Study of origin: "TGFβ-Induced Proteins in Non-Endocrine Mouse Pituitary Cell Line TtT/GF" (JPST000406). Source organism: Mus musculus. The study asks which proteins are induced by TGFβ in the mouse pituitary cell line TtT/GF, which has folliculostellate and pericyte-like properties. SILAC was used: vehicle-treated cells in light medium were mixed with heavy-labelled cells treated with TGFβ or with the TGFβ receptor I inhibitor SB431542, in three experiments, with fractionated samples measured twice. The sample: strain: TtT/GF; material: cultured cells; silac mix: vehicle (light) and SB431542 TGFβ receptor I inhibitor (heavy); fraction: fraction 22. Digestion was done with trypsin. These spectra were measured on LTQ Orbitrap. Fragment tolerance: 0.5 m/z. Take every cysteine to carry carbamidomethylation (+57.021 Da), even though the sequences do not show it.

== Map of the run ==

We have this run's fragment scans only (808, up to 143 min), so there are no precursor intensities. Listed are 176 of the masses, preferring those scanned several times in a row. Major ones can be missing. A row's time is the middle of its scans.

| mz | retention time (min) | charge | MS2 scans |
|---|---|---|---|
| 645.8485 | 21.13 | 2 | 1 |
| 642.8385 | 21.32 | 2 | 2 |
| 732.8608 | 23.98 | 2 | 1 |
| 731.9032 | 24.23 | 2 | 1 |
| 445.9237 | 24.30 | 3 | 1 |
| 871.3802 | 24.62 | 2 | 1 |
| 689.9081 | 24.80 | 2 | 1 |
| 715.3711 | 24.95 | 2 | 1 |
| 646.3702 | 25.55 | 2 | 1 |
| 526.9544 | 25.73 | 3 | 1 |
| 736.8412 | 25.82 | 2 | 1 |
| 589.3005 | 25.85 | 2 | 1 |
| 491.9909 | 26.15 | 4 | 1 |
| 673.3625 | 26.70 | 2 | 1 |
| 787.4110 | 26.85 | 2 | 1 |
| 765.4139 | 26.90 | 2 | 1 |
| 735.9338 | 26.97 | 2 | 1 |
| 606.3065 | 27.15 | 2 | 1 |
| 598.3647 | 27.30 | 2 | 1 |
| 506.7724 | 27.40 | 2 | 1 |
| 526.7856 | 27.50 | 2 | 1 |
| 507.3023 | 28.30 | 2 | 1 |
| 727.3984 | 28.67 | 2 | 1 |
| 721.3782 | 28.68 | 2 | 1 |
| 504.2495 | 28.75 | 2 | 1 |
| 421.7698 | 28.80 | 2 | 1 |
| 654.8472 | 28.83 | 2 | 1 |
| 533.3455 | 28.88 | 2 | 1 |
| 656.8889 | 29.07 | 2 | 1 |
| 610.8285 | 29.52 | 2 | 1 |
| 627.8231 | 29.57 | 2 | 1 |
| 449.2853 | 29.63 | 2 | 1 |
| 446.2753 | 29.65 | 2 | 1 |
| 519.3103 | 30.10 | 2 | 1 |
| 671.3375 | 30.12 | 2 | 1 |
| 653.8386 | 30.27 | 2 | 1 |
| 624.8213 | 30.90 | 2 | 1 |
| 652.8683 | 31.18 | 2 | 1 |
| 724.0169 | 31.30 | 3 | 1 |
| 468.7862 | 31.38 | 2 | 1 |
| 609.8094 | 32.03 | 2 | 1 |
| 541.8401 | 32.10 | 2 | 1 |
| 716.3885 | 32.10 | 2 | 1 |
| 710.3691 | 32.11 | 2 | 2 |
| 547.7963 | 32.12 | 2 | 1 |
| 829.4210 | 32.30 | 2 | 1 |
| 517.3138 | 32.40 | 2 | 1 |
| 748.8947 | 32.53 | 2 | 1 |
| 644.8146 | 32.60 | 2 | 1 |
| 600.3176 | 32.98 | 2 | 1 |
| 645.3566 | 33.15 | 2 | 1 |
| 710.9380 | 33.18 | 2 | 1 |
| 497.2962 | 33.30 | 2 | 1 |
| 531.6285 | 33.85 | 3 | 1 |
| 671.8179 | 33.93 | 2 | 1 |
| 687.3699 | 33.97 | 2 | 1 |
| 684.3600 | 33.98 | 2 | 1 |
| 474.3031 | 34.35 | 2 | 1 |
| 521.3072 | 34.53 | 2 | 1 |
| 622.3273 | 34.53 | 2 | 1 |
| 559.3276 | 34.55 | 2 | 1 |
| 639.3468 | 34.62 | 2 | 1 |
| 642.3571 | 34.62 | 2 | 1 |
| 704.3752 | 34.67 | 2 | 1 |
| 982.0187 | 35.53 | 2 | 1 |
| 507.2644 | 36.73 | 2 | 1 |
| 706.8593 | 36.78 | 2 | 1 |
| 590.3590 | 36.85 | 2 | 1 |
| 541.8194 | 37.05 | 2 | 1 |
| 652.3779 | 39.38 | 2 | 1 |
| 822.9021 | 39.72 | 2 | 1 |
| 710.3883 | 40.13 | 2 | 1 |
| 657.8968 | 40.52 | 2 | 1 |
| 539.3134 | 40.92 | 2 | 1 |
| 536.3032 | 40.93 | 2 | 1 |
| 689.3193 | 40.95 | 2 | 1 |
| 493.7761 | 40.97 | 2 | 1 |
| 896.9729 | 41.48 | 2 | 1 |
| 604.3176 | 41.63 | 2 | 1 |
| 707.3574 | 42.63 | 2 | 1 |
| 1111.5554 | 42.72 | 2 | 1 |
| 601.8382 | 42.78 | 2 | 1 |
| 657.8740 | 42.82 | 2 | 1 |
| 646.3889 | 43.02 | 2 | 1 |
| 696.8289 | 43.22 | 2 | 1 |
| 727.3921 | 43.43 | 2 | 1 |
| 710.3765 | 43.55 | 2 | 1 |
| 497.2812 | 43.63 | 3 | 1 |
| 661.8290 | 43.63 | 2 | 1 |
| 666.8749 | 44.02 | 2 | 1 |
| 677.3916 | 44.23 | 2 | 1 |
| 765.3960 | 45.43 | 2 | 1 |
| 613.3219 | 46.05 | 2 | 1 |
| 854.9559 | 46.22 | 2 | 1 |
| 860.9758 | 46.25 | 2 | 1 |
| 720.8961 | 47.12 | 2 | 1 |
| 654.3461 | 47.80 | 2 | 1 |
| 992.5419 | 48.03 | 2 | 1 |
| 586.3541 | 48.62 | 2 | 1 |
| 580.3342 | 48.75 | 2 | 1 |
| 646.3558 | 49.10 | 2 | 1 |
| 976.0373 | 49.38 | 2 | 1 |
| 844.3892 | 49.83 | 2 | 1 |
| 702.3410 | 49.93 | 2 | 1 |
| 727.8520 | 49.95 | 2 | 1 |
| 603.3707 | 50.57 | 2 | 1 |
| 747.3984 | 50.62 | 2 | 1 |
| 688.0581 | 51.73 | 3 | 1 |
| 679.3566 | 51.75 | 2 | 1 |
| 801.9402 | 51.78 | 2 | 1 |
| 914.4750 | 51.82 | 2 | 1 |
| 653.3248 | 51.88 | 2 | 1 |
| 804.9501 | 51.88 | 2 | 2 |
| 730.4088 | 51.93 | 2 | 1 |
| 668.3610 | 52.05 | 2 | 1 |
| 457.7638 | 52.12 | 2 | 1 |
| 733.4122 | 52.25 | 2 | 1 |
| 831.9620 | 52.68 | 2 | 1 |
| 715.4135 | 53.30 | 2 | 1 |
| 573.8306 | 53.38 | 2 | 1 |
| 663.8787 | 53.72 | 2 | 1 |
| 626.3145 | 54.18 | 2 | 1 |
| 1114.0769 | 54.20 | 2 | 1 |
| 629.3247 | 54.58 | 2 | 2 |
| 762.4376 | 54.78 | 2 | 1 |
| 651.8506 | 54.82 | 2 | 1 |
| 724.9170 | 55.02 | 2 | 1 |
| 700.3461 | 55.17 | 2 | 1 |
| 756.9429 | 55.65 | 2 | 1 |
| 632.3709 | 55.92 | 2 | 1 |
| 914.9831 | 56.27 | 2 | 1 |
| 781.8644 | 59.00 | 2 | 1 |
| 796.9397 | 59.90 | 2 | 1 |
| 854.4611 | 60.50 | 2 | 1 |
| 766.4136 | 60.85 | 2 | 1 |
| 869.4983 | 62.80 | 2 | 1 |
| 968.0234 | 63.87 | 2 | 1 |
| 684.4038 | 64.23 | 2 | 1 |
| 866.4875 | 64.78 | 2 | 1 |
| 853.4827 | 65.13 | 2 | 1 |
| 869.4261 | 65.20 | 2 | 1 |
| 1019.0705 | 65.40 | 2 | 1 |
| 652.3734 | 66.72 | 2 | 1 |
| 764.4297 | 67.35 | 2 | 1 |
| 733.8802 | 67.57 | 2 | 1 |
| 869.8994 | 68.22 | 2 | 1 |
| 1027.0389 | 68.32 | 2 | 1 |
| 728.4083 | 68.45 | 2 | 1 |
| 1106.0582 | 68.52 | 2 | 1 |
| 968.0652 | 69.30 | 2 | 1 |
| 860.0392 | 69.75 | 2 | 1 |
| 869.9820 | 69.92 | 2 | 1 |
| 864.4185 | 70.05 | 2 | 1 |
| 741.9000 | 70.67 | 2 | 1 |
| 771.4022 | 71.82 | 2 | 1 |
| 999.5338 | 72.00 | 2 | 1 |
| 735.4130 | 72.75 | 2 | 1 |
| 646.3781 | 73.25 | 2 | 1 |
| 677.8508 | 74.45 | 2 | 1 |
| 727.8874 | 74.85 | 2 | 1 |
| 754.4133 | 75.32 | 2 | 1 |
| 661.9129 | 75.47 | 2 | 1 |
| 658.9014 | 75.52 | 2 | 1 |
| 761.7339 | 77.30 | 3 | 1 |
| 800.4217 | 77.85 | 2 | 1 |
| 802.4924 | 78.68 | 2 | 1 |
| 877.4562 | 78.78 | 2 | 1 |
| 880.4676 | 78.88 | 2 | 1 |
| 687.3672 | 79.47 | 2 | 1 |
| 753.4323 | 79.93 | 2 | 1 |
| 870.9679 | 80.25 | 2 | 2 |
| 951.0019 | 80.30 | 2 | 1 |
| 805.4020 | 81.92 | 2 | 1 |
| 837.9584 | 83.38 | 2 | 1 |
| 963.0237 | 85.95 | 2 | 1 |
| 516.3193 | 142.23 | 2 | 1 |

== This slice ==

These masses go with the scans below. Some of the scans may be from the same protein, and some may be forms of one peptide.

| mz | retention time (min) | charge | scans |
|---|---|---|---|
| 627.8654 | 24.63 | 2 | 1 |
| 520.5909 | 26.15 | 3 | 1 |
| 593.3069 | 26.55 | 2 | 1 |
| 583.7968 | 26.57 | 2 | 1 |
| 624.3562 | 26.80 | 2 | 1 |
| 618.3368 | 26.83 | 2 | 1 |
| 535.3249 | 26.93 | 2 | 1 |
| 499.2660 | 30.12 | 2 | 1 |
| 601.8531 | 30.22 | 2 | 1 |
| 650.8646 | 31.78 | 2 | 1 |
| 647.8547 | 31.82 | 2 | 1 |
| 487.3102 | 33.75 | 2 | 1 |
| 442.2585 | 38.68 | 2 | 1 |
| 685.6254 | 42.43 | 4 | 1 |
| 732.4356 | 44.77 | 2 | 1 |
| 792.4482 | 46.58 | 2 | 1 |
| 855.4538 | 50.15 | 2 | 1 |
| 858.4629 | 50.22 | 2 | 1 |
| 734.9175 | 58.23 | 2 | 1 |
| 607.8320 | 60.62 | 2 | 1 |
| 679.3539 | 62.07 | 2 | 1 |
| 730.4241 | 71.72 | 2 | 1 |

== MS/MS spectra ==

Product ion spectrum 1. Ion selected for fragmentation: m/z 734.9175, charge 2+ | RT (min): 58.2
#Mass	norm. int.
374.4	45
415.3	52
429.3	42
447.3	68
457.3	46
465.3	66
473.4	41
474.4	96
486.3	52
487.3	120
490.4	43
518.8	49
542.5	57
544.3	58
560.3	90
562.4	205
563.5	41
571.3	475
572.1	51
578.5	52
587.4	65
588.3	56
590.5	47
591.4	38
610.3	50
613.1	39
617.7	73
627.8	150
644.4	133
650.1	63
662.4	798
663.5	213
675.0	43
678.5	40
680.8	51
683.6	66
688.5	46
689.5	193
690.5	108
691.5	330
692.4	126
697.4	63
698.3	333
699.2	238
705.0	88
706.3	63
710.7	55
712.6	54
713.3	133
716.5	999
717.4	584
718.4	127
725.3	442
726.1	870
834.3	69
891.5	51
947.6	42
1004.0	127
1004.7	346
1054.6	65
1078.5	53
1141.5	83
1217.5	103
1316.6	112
Plausible peptides:
1) LTLHGLQQYYVK[Label:13C(6)] | 99%
From: ATP-dependent RNA helicase DDX39A (Ddx39a, Q8VDW0) (or a close relative)
Assignments:
y3: 415.3
b4-H2O: 447.3
b4: 465.3
y7²⁺: 474.4
y4-H2O: 560.3
y9²⁺: 571.3
y10²⁺: 627.8
y5: 706.3
parent-H2O²⁺: 726.1
y6: 834.3
b8: 891.5
y8: 1004.7
b9: 1054.6
y9: 1141.5
b10: 1217.5
b11: 1316.6

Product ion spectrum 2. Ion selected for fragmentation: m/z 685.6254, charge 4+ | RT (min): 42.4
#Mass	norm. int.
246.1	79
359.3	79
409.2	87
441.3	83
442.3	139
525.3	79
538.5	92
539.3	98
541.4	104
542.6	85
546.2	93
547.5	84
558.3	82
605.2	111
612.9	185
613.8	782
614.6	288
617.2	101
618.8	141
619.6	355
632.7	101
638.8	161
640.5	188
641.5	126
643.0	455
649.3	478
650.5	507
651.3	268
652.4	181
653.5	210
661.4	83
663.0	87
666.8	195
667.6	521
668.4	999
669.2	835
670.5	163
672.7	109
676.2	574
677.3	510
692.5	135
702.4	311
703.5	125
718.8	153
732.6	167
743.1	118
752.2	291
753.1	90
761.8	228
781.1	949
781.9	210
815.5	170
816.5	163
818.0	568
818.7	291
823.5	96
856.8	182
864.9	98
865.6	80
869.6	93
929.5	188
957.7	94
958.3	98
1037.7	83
Plausible peptides:
1) ATVQGAQHVFQHVVPQEGK[Label:13C(6)]PVTNQK[Label:13C(6)] | 99%
From: Bleomycin hydrolase (Blmh, Q8R016)
Assignments:
y14³⁺: 525.3
y11²⁺ or b17³⁺: 619.6
y6: 692.5
b13²⁺: 702.4
y13²⁺: 718.8
b14²⁺: 752.2
y21³⁺: 781.1
y23³⁺: 856.8
y8-H2O: 865.6
b18²⁺: 957.7

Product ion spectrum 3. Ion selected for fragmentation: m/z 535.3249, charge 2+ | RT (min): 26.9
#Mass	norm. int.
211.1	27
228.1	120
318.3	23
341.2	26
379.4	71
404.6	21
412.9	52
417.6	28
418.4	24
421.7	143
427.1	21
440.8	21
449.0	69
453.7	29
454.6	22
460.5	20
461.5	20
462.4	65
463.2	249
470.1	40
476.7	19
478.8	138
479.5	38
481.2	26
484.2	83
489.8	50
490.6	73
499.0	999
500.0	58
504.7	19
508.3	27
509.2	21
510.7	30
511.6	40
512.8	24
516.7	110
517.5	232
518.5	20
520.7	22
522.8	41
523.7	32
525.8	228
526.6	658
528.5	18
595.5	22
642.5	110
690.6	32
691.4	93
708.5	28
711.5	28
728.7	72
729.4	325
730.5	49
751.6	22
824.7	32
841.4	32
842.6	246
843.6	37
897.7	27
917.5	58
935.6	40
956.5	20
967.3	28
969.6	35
Plausible peptides:
1) LNLSTR[Label:13C(6)]PEK[Label:13C(6)] | 99%
From: Threonine--tRNA ligase 1, cytoplasmic (Tars1, Q9D0R2)
Assignments:
b2-NH3: 211.1
b2: 228.1
b3: 341.2
y3: 379.4
y7²⁺: 421.7
y8²⁺: 478.8
parent-H2O²⁺: 526.6
y5: 642.5
b6: 691.4
y6: 729.4
y6 13C: 730.5
y7: 842.6
y7 13C: 843.6
b8: 917.5
y8: 956.5

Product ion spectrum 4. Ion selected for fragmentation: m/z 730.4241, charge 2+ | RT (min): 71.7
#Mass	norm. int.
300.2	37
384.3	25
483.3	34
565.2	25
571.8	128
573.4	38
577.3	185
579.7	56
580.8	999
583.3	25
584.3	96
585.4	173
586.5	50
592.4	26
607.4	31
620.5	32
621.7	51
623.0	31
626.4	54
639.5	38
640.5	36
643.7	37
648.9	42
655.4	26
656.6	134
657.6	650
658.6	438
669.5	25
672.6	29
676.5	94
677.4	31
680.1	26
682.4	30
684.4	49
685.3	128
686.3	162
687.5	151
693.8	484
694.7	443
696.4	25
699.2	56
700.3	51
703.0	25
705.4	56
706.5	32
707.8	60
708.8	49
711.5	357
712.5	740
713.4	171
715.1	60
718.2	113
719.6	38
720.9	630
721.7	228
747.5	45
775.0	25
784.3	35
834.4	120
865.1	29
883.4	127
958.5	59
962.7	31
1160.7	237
Plausible peptides:
1) LWPTGASAVPLVSR[Label:13C(6)] | 45%
From: Receptor-interacting serine/threonine-protein kinase 3 (Ripk3, Q9QZL0), if the peptide is right
Assignments:
b2: 300.2
y12-H2O²⁺: 571.8
y5: 577.3
y12²⁺: 580.8
b6: 626.4
y6: 676.5
y6 13C: 677.4
a7: 685.3
y7: 747.5
b8: 784.3
y8: 834.4
b9: 883.4
y12: 1160.7

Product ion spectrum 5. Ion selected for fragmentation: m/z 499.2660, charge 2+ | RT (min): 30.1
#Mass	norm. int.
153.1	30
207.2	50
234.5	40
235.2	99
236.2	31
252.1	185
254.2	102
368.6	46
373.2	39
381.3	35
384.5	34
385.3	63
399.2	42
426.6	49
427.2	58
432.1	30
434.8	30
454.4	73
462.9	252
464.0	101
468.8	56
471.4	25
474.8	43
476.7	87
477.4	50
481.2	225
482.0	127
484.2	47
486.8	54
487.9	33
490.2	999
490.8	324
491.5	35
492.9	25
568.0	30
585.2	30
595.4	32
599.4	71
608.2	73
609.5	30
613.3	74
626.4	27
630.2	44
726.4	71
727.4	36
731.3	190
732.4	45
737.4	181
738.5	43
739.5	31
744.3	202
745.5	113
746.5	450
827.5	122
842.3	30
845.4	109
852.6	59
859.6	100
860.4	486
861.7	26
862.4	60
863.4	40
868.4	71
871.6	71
Plausible peptides:
1) HNFTIMTK[Label:13C(6)] | 99%
From: Calcium-binding protein 39-like (Cab39l, Q9DB16) (or a close relative)
Assignments:
y1: 153.1
b2-NH3: 235.2
b2: 252.1
y2: 254.2
y3: 385.3
b3: 399.2
parent-H2O²⁺: 490.2
y5: 599.4
b5: 613.3
b6-H2O: 726.4
b6: 744.3
y6: 746.5
b7-H2O: 827.5
b7: 845.4
y7: 860.4

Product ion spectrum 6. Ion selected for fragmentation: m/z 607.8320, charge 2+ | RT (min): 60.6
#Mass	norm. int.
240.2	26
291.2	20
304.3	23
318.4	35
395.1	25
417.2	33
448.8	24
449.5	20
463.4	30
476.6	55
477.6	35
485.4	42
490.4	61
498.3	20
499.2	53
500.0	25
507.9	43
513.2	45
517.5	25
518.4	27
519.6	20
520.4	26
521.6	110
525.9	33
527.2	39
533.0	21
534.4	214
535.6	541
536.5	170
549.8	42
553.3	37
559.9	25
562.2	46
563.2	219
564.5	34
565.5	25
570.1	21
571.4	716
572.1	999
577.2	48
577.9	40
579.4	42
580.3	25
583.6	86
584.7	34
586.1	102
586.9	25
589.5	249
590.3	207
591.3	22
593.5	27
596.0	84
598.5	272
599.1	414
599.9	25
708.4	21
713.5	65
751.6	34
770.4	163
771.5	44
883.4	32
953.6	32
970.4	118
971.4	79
Plausible peptides:
1) FPSLGPYNVSK[Label:13C(6)] | 95%
From: Dehydrogenase/reductase SDR family member 4 (Dhrs4, Q99LB2)
Assignments:
y2: 240.2
a4: 417.2
y10²⁺: 534.4
y6: 713.5
y7: 770.4
y7 13C: 771.5
y8: 883.4
y9: 970.4
y9 13C: 971.4

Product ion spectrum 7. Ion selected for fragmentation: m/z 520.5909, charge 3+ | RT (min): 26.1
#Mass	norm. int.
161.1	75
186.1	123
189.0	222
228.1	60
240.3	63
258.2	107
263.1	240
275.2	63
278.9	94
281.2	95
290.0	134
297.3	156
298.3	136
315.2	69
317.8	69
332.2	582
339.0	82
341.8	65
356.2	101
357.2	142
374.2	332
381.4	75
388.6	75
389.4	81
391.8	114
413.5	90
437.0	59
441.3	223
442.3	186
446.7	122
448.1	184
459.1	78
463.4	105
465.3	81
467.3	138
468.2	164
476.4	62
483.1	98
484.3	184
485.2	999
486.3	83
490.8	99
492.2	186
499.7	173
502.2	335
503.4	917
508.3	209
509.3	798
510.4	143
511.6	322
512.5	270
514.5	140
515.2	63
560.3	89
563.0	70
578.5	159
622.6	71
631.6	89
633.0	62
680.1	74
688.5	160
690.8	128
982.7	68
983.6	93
Plausible peptides: unidentified

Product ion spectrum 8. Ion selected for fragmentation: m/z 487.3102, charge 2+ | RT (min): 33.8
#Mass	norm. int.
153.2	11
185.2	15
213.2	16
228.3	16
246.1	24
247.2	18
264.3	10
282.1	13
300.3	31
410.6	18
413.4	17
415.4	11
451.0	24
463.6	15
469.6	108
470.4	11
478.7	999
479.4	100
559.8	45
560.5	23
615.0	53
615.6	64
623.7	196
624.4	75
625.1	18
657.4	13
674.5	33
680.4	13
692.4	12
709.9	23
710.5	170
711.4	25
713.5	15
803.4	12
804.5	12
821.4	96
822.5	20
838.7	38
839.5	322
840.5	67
Plausible peptides:
1) K[Label:13C(6)]ESPLLFK[Label:13C(6)] | 99%
From: Moesin (Msn, P26041)
Assignments:
y1: 153.2
b2-H2O: 246.1
y2: 300.3
y3: 413.4
parent-H2O²⁺: 478.7
b6: 674.5
y6: 710.5
y6 13C: 711.4
y7: 839.5
y7 13C: 840.5

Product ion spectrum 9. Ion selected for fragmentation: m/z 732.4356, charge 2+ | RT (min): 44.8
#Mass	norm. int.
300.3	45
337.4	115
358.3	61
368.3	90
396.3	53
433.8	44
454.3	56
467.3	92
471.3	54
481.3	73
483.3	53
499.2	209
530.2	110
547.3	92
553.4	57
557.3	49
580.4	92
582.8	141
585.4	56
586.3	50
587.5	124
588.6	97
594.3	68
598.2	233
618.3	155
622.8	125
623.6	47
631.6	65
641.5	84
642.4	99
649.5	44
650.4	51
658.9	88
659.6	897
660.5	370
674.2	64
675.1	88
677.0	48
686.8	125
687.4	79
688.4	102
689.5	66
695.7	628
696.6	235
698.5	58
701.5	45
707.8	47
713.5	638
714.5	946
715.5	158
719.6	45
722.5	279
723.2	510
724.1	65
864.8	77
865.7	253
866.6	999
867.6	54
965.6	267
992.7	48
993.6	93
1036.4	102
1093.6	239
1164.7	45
Plausible peptides:
1) DLAAGAVPANLK[Label:13C(6)]PSK[Label:13C(6)] | 99%
From: Microtubule-associated protein 1A (Map1a, Q9QYR6)
Assignments:
b3: 300.3
y3: 337.4
y8²⁺: 433.8
y4-NH3: 454.3
y4: 471.3
b6-H2O: 481.3
y9²⁺: 483.3
b6: 499.2
y11²⁺: 547.3
b7-H2O: 580.4
y12²⁺: 582.8
b7: 598.2
y13²⁺: 618.3
y14²⁺: 675.1
y6: 698.5
parent-H2O²⁺: 723.2
y8: 866.6
y8 13C: 867.6
y9: 965.6
b11: 993.6
y10: 1036.4
y11: 1093.6
y12: 1164.7

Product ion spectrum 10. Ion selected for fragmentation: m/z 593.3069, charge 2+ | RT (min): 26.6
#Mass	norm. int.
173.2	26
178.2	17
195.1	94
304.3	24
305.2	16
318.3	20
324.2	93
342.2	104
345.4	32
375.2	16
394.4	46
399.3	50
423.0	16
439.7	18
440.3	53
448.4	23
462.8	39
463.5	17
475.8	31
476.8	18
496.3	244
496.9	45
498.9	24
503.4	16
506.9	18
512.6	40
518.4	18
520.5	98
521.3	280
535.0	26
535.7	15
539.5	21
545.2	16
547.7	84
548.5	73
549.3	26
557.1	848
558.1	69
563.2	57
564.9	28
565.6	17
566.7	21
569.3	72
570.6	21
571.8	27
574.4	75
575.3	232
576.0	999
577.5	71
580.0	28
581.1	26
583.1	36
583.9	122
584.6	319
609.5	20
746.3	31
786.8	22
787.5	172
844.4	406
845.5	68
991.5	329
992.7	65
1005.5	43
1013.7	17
Plausible peptides:
1) GHFGPIHCVR[Label:13C(6)] | 99%
From: Serine-threonine kinase receptor-associated protein (Strap, Q9Z1Z2)
Assignments:
b2: 195.1
b3-H2O: 324.2
b3: 342.2
y6²⁺: 394.4
b4: 399.3
y3: 440.3
b5: 496.3
y9²⁺: 564.9
y4: 577.5
parent-H2O²⁺: 584.6
b7: 746.3
y6: 787.5
y7: 844.4
y7 13C: 845.5
y8: 991.5
y8 13C: 992.7
b9: 1005.5

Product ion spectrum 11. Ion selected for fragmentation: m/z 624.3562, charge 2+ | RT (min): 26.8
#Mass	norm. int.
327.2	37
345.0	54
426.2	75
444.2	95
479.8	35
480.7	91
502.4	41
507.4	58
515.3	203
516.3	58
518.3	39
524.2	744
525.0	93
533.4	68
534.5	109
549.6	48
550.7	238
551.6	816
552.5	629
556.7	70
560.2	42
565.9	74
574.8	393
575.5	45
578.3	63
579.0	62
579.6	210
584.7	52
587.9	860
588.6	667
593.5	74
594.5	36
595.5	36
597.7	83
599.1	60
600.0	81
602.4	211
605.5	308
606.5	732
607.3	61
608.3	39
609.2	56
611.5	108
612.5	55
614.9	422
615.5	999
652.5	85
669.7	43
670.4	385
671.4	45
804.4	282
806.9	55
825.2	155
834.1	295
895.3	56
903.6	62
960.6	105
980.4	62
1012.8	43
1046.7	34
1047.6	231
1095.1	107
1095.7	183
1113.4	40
Plausible peptides:
1) VTSGVK[Label:13C(6)]PASFDK[Label:13C(6)] | 99%
From: Serine/threonine-protein kinase WNK1 (Wnk1, P83741)
Assignments:
b4-H2O: 327.2
b4: 345.0
b5-H2O: 426.2
b5: 444.2
y9²⁺: 480.7
y4: 502.4
y10-H2O²⁺: 515.3
y10²⁺: 524.2
y11²⁺: 574.8
b6: 578.3
parent-H2O²⁺: 615.5
y6: 670.4
y6 13C: 671.4
y7: 804.4
y8: 903.6
y9: 960.6
b10: 980.4
y10: 1047.6
b11: 1095.7

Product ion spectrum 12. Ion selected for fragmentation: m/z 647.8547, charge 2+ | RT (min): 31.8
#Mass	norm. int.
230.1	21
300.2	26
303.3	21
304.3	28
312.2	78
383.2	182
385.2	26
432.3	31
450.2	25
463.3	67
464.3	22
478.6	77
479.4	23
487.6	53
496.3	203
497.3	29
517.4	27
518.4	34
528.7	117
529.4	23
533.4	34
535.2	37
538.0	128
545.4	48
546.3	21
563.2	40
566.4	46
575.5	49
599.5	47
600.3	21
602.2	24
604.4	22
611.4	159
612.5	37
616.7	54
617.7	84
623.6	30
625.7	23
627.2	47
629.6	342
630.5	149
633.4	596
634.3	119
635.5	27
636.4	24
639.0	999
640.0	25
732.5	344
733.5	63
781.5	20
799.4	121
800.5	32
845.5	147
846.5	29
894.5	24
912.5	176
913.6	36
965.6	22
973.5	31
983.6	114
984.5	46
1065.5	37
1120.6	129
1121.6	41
Plausible peptides:
1) YGTQLVHLAHR | 99%
From: DNA replication licensing factor MCM7 (Mcm7, Q61881)
Assignments:
b3-H2O: 304.3
y2: 312.2
y3: 383.2
b4-H2O: 432.3
b4: 450.2
y4: 496.3
y4 13C: 497.3
y9²⁺: 538.0
b5-H2O: 545.4
y10²⁺: 566.4
y5: 633.4
y5 13C: 634.3
parent-H2O²⁺: 639.0
y6: 732.5
y6 13C: 733.5
b7: 799.4
b7 13C: 800.5
y7: 845.5
y7 13C: 846.5
b8-H2O: 894.5
b8: 912.5
b8 13C: 913.6
b9-H2O: 965.6
b9: 983.6
b9 13C: 984.5
b10: 1120.6
b10 13C: 1121.6

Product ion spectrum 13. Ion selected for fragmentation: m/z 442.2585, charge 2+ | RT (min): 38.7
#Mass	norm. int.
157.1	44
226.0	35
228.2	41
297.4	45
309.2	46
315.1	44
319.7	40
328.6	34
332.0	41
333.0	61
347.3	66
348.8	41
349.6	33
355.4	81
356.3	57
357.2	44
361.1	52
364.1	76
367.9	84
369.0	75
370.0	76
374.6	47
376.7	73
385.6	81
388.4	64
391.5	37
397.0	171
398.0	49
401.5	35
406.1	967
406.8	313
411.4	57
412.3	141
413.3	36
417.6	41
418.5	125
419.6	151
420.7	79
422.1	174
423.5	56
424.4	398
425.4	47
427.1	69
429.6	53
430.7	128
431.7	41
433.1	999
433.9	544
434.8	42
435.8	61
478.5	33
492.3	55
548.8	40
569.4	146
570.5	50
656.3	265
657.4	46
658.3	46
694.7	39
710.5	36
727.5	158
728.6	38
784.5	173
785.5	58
Plausible peptides:
1) VGASFLQR[Label:13C(6)] | 99%
From: Aspartate aminotransferase, mitochondrial (Got2, P05202)
Assignments:
b2: 157.1
b3: 228.2
y2: 309.2
b4: 315.1
y6-H2O²⁺: 355.4
y3: 422.1
parent-H2O²⁺: 433.1
y4: 569.4
y4 13C: 570.5
y5: 656.3
y5 13C: 657.4
y6-NH3: 710.5
y6: 727.5
y6 13C: 728.6
y7: 784.5
y7 13C: 785.5

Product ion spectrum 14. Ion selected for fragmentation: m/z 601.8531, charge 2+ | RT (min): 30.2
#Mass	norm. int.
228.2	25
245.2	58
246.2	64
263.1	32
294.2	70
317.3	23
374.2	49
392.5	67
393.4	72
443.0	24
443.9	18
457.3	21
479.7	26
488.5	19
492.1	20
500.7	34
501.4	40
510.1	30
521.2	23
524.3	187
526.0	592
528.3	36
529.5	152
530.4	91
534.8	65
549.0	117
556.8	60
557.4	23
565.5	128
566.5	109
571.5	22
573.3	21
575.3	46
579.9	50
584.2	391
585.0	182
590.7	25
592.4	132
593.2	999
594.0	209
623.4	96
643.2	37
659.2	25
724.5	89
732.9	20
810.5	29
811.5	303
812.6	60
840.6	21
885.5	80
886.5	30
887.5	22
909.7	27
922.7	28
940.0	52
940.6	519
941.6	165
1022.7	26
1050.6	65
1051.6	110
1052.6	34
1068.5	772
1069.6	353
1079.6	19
Plausible peptides:
1) K[Label:13C(6)]QESTVMVLR[Label:13C(6)] | 99%
From: Poly(U)-binding-splicing factor PUF60 (Puf60, Q3UEB3)
Assignments:
b2-H2O: 245.2
b2-NH3: 246.2
b2: 263.1
y2: 294.2
b3-H2O: 374.2
y3: 393.4
y4: 524.3
y9-H2O²⁺: 526.0
y9²⁺: 534.8
parent-H2O²⁺: 593.2
y5: 623.4
y6: 724.5
b7: 810.5
y7: 811.5
y7 13C: 812.6
y8: 940.6
y8 13C: 941.6
b9: 1022.7
y9-H2O: 1050.6
y9-NH3: 1051.6
y9-NH3 13C: 1052.6
y9: 1068.5
y9 13C: 1069.6

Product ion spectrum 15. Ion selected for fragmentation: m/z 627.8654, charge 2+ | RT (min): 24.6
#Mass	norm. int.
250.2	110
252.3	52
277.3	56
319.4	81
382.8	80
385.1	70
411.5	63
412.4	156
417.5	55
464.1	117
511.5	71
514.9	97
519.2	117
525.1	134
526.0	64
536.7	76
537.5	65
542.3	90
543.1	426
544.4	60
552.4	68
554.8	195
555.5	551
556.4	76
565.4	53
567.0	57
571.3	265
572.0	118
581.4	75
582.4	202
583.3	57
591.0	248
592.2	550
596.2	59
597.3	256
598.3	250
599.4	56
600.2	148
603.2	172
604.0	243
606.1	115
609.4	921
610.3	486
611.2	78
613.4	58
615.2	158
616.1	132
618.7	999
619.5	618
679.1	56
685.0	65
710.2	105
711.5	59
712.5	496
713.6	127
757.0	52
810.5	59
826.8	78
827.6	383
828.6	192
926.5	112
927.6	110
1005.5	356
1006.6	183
Plausible peptides:
1) IGGTVDNSVR[Label:13C(6)]PK[Label:13C(6)] | 99%
From: Anoctamin-6 (Ano6, Q6P9J9)
Assignments:
y2: 250.2
y3: 412.4
y8²⁺: 464.1
y4: 511.5
y10²⁺ or b6: 543.1
y11²⁺: 571.3
y5-NH3: 581.4
parent-H2O²⁺: 618.7
y6: 712.5
y6 13C: 713.6
y7-NH3: 810.5
y7: 827.6
y7 13C: 828.6
y8: 926.5
b10: 1005.5
b10 13C: 1006.6

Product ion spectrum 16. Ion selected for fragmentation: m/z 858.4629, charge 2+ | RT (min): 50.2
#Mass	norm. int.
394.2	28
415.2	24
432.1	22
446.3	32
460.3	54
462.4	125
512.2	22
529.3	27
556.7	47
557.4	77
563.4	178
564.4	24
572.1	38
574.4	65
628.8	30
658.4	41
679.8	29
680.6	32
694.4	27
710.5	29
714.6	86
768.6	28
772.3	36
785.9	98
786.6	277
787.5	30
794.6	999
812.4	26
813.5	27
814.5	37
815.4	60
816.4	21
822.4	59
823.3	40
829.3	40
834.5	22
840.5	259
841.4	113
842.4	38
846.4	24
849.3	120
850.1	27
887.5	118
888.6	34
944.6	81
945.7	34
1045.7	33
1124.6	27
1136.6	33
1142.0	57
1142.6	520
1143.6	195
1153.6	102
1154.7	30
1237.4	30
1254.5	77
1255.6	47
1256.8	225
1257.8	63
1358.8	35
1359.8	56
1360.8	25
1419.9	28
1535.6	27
Plausible peptides:
1) GAPAYNPTGPQVTPLAR[Label:13C(6)] | 99%
From: LIM domain-binding protein 3 (Ldb3, Q9JKS4)
Assignments:
b5: 460.3
y4: 462.4
b6-NH3: 557.4
y5: 563.4
y5 13C: 564.4
b6: 574.4
y13²⁺: 710.5
b8: 772.3
y15-H2O²⁺ or y15-NH3²⁺: 785.9
y15²⁺: 794.6
b9-NH3: 812.4
b9: 829.3
parent-H2O²⁺: 849.3
y8: 887.5
y8 13C: 888.6
y9: 944.6
y9 13C: 945.7
y10: 1045.7
y11-H2O: 1124.6
b12-NH3: 1136.6
y11: 1142.6
y11 13C: 1143.6
b12: 1153.6
b12 13C: 1154.7
b13: 1254.5
b13 13C: 1255.6
y12: 1256.8
y12 13C: 1257.8
y13: 1419.9

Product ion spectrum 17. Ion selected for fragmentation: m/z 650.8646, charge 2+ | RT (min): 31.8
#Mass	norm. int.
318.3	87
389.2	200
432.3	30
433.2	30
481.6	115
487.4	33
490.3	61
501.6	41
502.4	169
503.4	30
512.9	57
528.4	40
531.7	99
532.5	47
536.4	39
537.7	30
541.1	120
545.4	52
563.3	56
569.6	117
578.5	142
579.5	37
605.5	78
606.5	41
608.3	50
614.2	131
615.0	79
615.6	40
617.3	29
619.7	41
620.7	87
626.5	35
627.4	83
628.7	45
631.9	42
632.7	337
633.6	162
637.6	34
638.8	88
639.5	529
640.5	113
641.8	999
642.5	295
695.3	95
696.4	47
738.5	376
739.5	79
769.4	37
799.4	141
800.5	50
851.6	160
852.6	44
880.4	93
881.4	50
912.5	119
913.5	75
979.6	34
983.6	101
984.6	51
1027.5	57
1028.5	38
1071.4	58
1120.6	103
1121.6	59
Compared with scan 12, this peptide measures about 6.02 Da heavier. The peaks in common include scan 12's b7, b8, b9 and b10. Shifted by that mass: scan 12's y2 to 318.3, y3 to 389.2, y4 to 502.4, y5 to 639.5, y6 to 738.5.
Plausible peptides:
1) YGTQLVHLAHR[Label:13C(6)] | 99%
From: DNA replication licensing factor MCM7 (Mcm7, Q61881)
Assignments:
y2: 318.3
y3: 389.2
b4-H2O: 432.3
b4-NH3: 433.2
y4: 502.4
y4 13C: 503.4
y9²⁺: 541.1
b5-H2O: 545.4
b5: 563.3
y10²⁺: 569.6
y5: 639.5
y5 13C: 640.5
parent-H2O²⁺: 641.8
y6: 738.5
y6 13C: 739.5
b7: 799.4
b7 13C: 800.5
y7: 851.6
y7 13C: 852.6
b8: 912.5
b8 13C: 913.5
y8: 979.6
b9: 983.6
b9 13C: 984.6
b10: 1120.6
b10 13C: 1121.6

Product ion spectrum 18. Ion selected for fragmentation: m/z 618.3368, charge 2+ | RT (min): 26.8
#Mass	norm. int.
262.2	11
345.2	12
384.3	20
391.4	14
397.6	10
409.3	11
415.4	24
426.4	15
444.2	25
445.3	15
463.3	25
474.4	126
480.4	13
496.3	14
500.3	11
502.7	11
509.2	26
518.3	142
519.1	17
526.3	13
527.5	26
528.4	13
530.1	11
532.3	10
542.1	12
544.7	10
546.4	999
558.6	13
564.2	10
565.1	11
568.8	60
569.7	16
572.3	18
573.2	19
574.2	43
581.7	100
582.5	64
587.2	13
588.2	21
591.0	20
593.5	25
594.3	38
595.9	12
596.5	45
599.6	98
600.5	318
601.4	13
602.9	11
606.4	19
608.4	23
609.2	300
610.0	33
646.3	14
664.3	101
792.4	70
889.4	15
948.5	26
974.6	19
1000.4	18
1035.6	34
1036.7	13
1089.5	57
Against scan 11, this peptide measures about 12.04 Da lighter. Recurring here: scan 11's b5. Shifted by that mass, divided by the ion's charge: that scan's y7 to 792.4, y9 to 948.5, y10 to 1035.6, y10²⁺ to 518.3, y11²⁺ to 568.8.
Plausible peptides:
1) VTSGVKPASFDK | 99%
From: Serine/threonine-protein kinase WNK1 (Wnk1, P83741)
Assignments:
b5: 444.2
y10²⁺: 518.3
y11²⁺: 568.8
parent-H2O²⁺: 609.2
y6: 664.3
y7: 792.4
y9: 948.5
y10: 1035.6
y10 13C: 1036.7
b11: 1089.5

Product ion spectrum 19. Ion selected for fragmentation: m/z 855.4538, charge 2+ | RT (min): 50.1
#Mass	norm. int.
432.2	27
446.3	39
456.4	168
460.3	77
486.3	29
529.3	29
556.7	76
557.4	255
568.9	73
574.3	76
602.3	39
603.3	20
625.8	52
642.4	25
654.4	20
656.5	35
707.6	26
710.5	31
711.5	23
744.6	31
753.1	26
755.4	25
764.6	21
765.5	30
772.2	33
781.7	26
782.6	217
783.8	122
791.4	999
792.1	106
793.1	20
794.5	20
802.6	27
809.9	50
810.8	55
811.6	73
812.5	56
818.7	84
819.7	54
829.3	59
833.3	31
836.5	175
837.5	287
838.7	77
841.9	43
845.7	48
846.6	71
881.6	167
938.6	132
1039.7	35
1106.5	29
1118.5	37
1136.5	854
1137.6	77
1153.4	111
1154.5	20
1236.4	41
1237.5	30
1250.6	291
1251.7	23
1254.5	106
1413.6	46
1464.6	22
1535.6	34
Against scan 16, this peptide measures about 6.02 Da lighter. Recurring here: that scan's b5, b6, b8, b9, b12 and b13. Moved by the same mass: that scan's y4 to 456.4, y5 to 557.4, y8 to 881.6, y9 to 938.6, y10 to 1039.7.
Plausible peptides:
1) GAPAYNPTGPQVTPLAR | 99%
From: LIM domain-binding protein 3 (Ldb3, Q9JKS4)
Assignments:
y4: 456.4
b5: 460.3
y5: 557.4
y11²⁺: 568.9
b6: 574.3
y12²⁺: 625.8
b7-NH3: 654.4
y6: 656.5
y13²⁺: 707.6
b8-NH3: 755.4
b8: 772.2
y15-H2O²⁺: 782.6
y15²⁺: 791.4
b9: 829.3
parent-H2O²⁺: 846.6
y8: 881.6
y9: 938.6
y10: 1039.7
y11: 1136.5
y11 13C: 1137.6
b12: 1153.4
b12 13C: 1154.5
y12: 1250.6
y12 13C: 1251.7
b13: 1254.5
y13: 1413.6
b15: 1464.6
b16: 1535.6

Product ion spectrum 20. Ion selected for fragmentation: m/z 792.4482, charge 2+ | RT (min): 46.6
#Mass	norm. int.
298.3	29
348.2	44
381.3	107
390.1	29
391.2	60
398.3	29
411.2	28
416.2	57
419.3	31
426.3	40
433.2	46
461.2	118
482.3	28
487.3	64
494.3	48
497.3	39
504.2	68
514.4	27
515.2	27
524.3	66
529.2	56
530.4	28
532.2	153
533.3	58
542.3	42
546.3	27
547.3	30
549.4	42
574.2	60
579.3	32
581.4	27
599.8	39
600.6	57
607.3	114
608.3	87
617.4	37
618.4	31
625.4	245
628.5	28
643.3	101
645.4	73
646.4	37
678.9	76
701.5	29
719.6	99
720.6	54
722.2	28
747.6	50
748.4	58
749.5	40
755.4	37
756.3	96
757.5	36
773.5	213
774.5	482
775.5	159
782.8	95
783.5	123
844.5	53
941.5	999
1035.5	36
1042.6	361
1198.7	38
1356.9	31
Plausible peptides:
1) VQGTGVTPPPTPLGTR[Label:13C(6)] | 90%
From: Pyridoxal-dependent decarboxylase domain-containing protein 1 (Pdxdc1, Q99K01)
Assignments:
b5-NH3: 426.3
a6: 514.4
b6-H2O: 524.3
y5-NH3: 532.2
y5-NH3 13C: 533.3
b6: 542.3
y5: 549.4
y12²⁺: 599.8
b7-H2O: 625.4
b7: 643.3
y14²⁺: 678.9
y7: 747.6
parent-H2O²⁺: 783.5
y8: 844.5
y9: 941.5
b11: 1035.5
y10: 1042.6
y12: 1198.7
y14: 1356.9

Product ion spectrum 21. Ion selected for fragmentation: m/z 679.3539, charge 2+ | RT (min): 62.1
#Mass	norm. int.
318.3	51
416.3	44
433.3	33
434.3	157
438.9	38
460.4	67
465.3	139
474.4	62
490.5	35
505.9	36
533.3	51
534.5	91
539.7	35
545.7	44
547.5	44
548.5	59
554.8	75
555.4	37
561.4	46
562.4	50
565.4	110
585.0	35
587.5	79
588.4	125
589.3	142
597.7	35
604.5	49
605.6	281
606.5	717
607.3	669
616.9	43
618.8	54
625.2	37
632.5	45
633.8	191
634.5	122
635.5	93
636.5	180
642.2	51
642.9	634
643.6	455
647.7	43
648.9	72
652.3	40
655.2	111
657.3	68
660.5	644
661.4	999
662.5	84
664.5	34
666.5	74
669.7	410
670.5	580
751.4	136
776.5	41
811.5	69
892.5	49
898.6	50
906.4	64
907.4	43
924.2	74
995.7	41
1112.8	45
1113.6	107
Plausible peptides:
1) IMNTFSVMPSPK[Label:13C(6)] | 99%
From: Tubulin beta-2A chain (Tubb2a, Q7TMM9) (or a close relative)
Assignments:
y4-H2O: 416.3
y4: 434.3
y5: 565.4
b5-H2O: 589.3
y6: 664.5
parent-H2O²⁺: 670.5
y7: 751.4
y8: 898.6
b8-H2O: 906.4
y10: 1113.6

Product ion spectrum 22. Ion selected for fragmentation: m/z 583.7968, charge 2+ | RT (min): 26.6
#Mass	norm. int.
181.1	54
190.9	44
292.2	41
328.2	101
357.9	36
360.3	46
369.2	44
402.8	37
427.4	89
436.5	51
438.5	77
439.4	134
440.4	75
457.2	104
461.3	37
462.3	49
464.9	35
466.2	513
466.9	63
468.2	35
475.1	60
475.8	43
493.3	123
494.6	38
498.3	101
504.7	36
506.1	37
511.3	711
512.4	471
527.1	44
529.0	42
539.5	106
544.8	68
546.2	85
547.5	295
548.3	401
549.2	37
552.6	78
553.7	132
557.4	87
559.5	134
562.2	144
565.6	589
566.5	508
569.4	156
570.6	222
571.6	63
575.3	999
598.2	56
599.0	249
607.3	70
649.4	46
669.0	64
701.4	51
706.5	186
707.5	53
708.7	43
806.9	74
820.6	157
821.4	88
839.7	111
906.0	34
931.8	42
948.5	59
Plausible peptides:
1) SMQNHAAVFR[Label:13C(6)] | 99%
From: Succinate dehydrogenase [ubiquinone] flavoprotein subunit, mitochondrial (Sdha, Q8K2B3)
Assignments:
y1: 181.1
y2: 328.2
y3: 427.4
b4: 461.3
y4: 498.3
y5: 569.4
parent-H2O²⁺: 575.3
b5: 598.2
y6: 706.5
y6 13C: 707.5
y7: 820.6

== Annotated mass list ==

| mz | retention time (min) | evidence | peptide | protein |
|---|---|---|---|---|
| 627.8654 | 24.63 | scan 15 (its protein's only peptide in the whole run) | IGGTVDNSVR[Label:13C(6)]PK[Label:13C(6)] | Ano6 (rests on one peptide) |
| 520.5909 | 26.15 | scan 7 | unknown | - |
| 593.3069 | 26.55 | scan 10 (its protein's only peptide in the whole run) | GHFGPIHCVR[Label:13C(6)] | Strap (rests on one peptide) |
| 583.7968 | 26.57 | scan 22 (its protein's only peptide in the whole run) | SMQNHAAVFR[Label:13C(6)] | Sdha (rests on one peptide) |
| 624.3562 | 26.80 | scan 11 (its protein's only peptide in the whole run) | VTSGVK[Label:13C(6)]PASFDK[Label:13C(6)] | Wnk1 (rests on one peptide) |
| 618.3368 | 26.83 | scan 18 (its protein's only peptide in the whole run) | VTSGVKPASFDK | Wnk1 (rests on one peptide) |
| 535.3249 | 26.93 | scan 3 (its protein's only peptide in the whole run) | LNLSTR[Label:13C(6)]PEK[Label:13C(6)] | Tars1 (rests on one peptide) |
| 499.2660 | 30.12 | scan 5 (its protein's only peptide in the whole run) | HNFTIMTK[Label:13C(6)] | Cab39l (or a close relative) (rests on one peptide) |
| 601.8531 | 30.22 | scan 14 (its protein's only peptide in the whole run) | K[Label:13C(6)]QESTVMVLR[Label:13C(6)] | Puf60 (rests on one peptide) |
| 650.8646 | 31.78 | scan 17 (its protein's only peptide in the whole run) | YGTQLVHLAHR[Label:13C(6)] | Mcm7 (rests on one peptide) |
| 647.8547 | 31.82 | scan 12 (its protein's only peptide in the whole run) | YGTQLVHLAHR | Mcm7 (rests on one peptide) |
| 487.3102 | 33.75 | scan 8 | K[Label:13C(6)]ESPLLFK[Label:13C(6)] | Msn |
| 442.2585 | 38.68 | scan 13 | VGASFLQR[Label:13C(6)] | Got2 |
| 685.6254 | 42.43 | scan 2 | ATVQGAQHVFQHVVPQEGK[Label:13C(6)]PVTNQK[Label:13C(6)] | Blmh |
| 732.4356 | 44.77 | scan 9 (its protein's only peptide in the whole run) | DLAAGAVPANLK[Label:13C(6)]PSK[Label:13C(6)] | Map1a (rests on one peptide) |
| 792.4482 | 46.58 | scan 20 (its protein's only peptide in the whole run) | VQGTGVTPPPTPLGTR[Label:13C(6)] | Pdxdc1 (rests on one peptide) |
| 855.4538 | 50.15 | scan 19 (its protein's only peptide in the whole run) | GAPAYNPTGPQVTPLAR | Ldb3 (rests on one peptide) |
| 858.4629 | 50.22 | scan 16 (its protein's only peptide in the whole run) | GAPAYNPTGPQVTPLAR[Label:13C(6)] | Ldb3 (rests on one peptide) |
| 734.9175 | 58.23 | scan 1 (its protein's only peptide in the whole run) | LTLHGLQQYYVK[Label:13C(6)] | Ddx39a (or a close relative) (rests on one peptide) |
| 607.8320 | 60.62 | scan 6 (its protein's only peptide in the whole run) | FPSLGPYNVSK[Label:13C(6)] | Dhrs4 (rests on one peptide) |
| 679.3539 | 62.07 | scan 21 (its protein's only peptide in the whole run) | IMNTFSVMPSPK[Label:13C(6)] | Tubb2a (or a close relative) (rests on one peptide) |
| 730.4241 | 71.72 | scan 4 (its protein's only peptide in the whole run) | LWPTGASAVPLVSR[Label:13C(6)] (only a guess) | Ripk3, if the peptide is right (rests on one peptide) |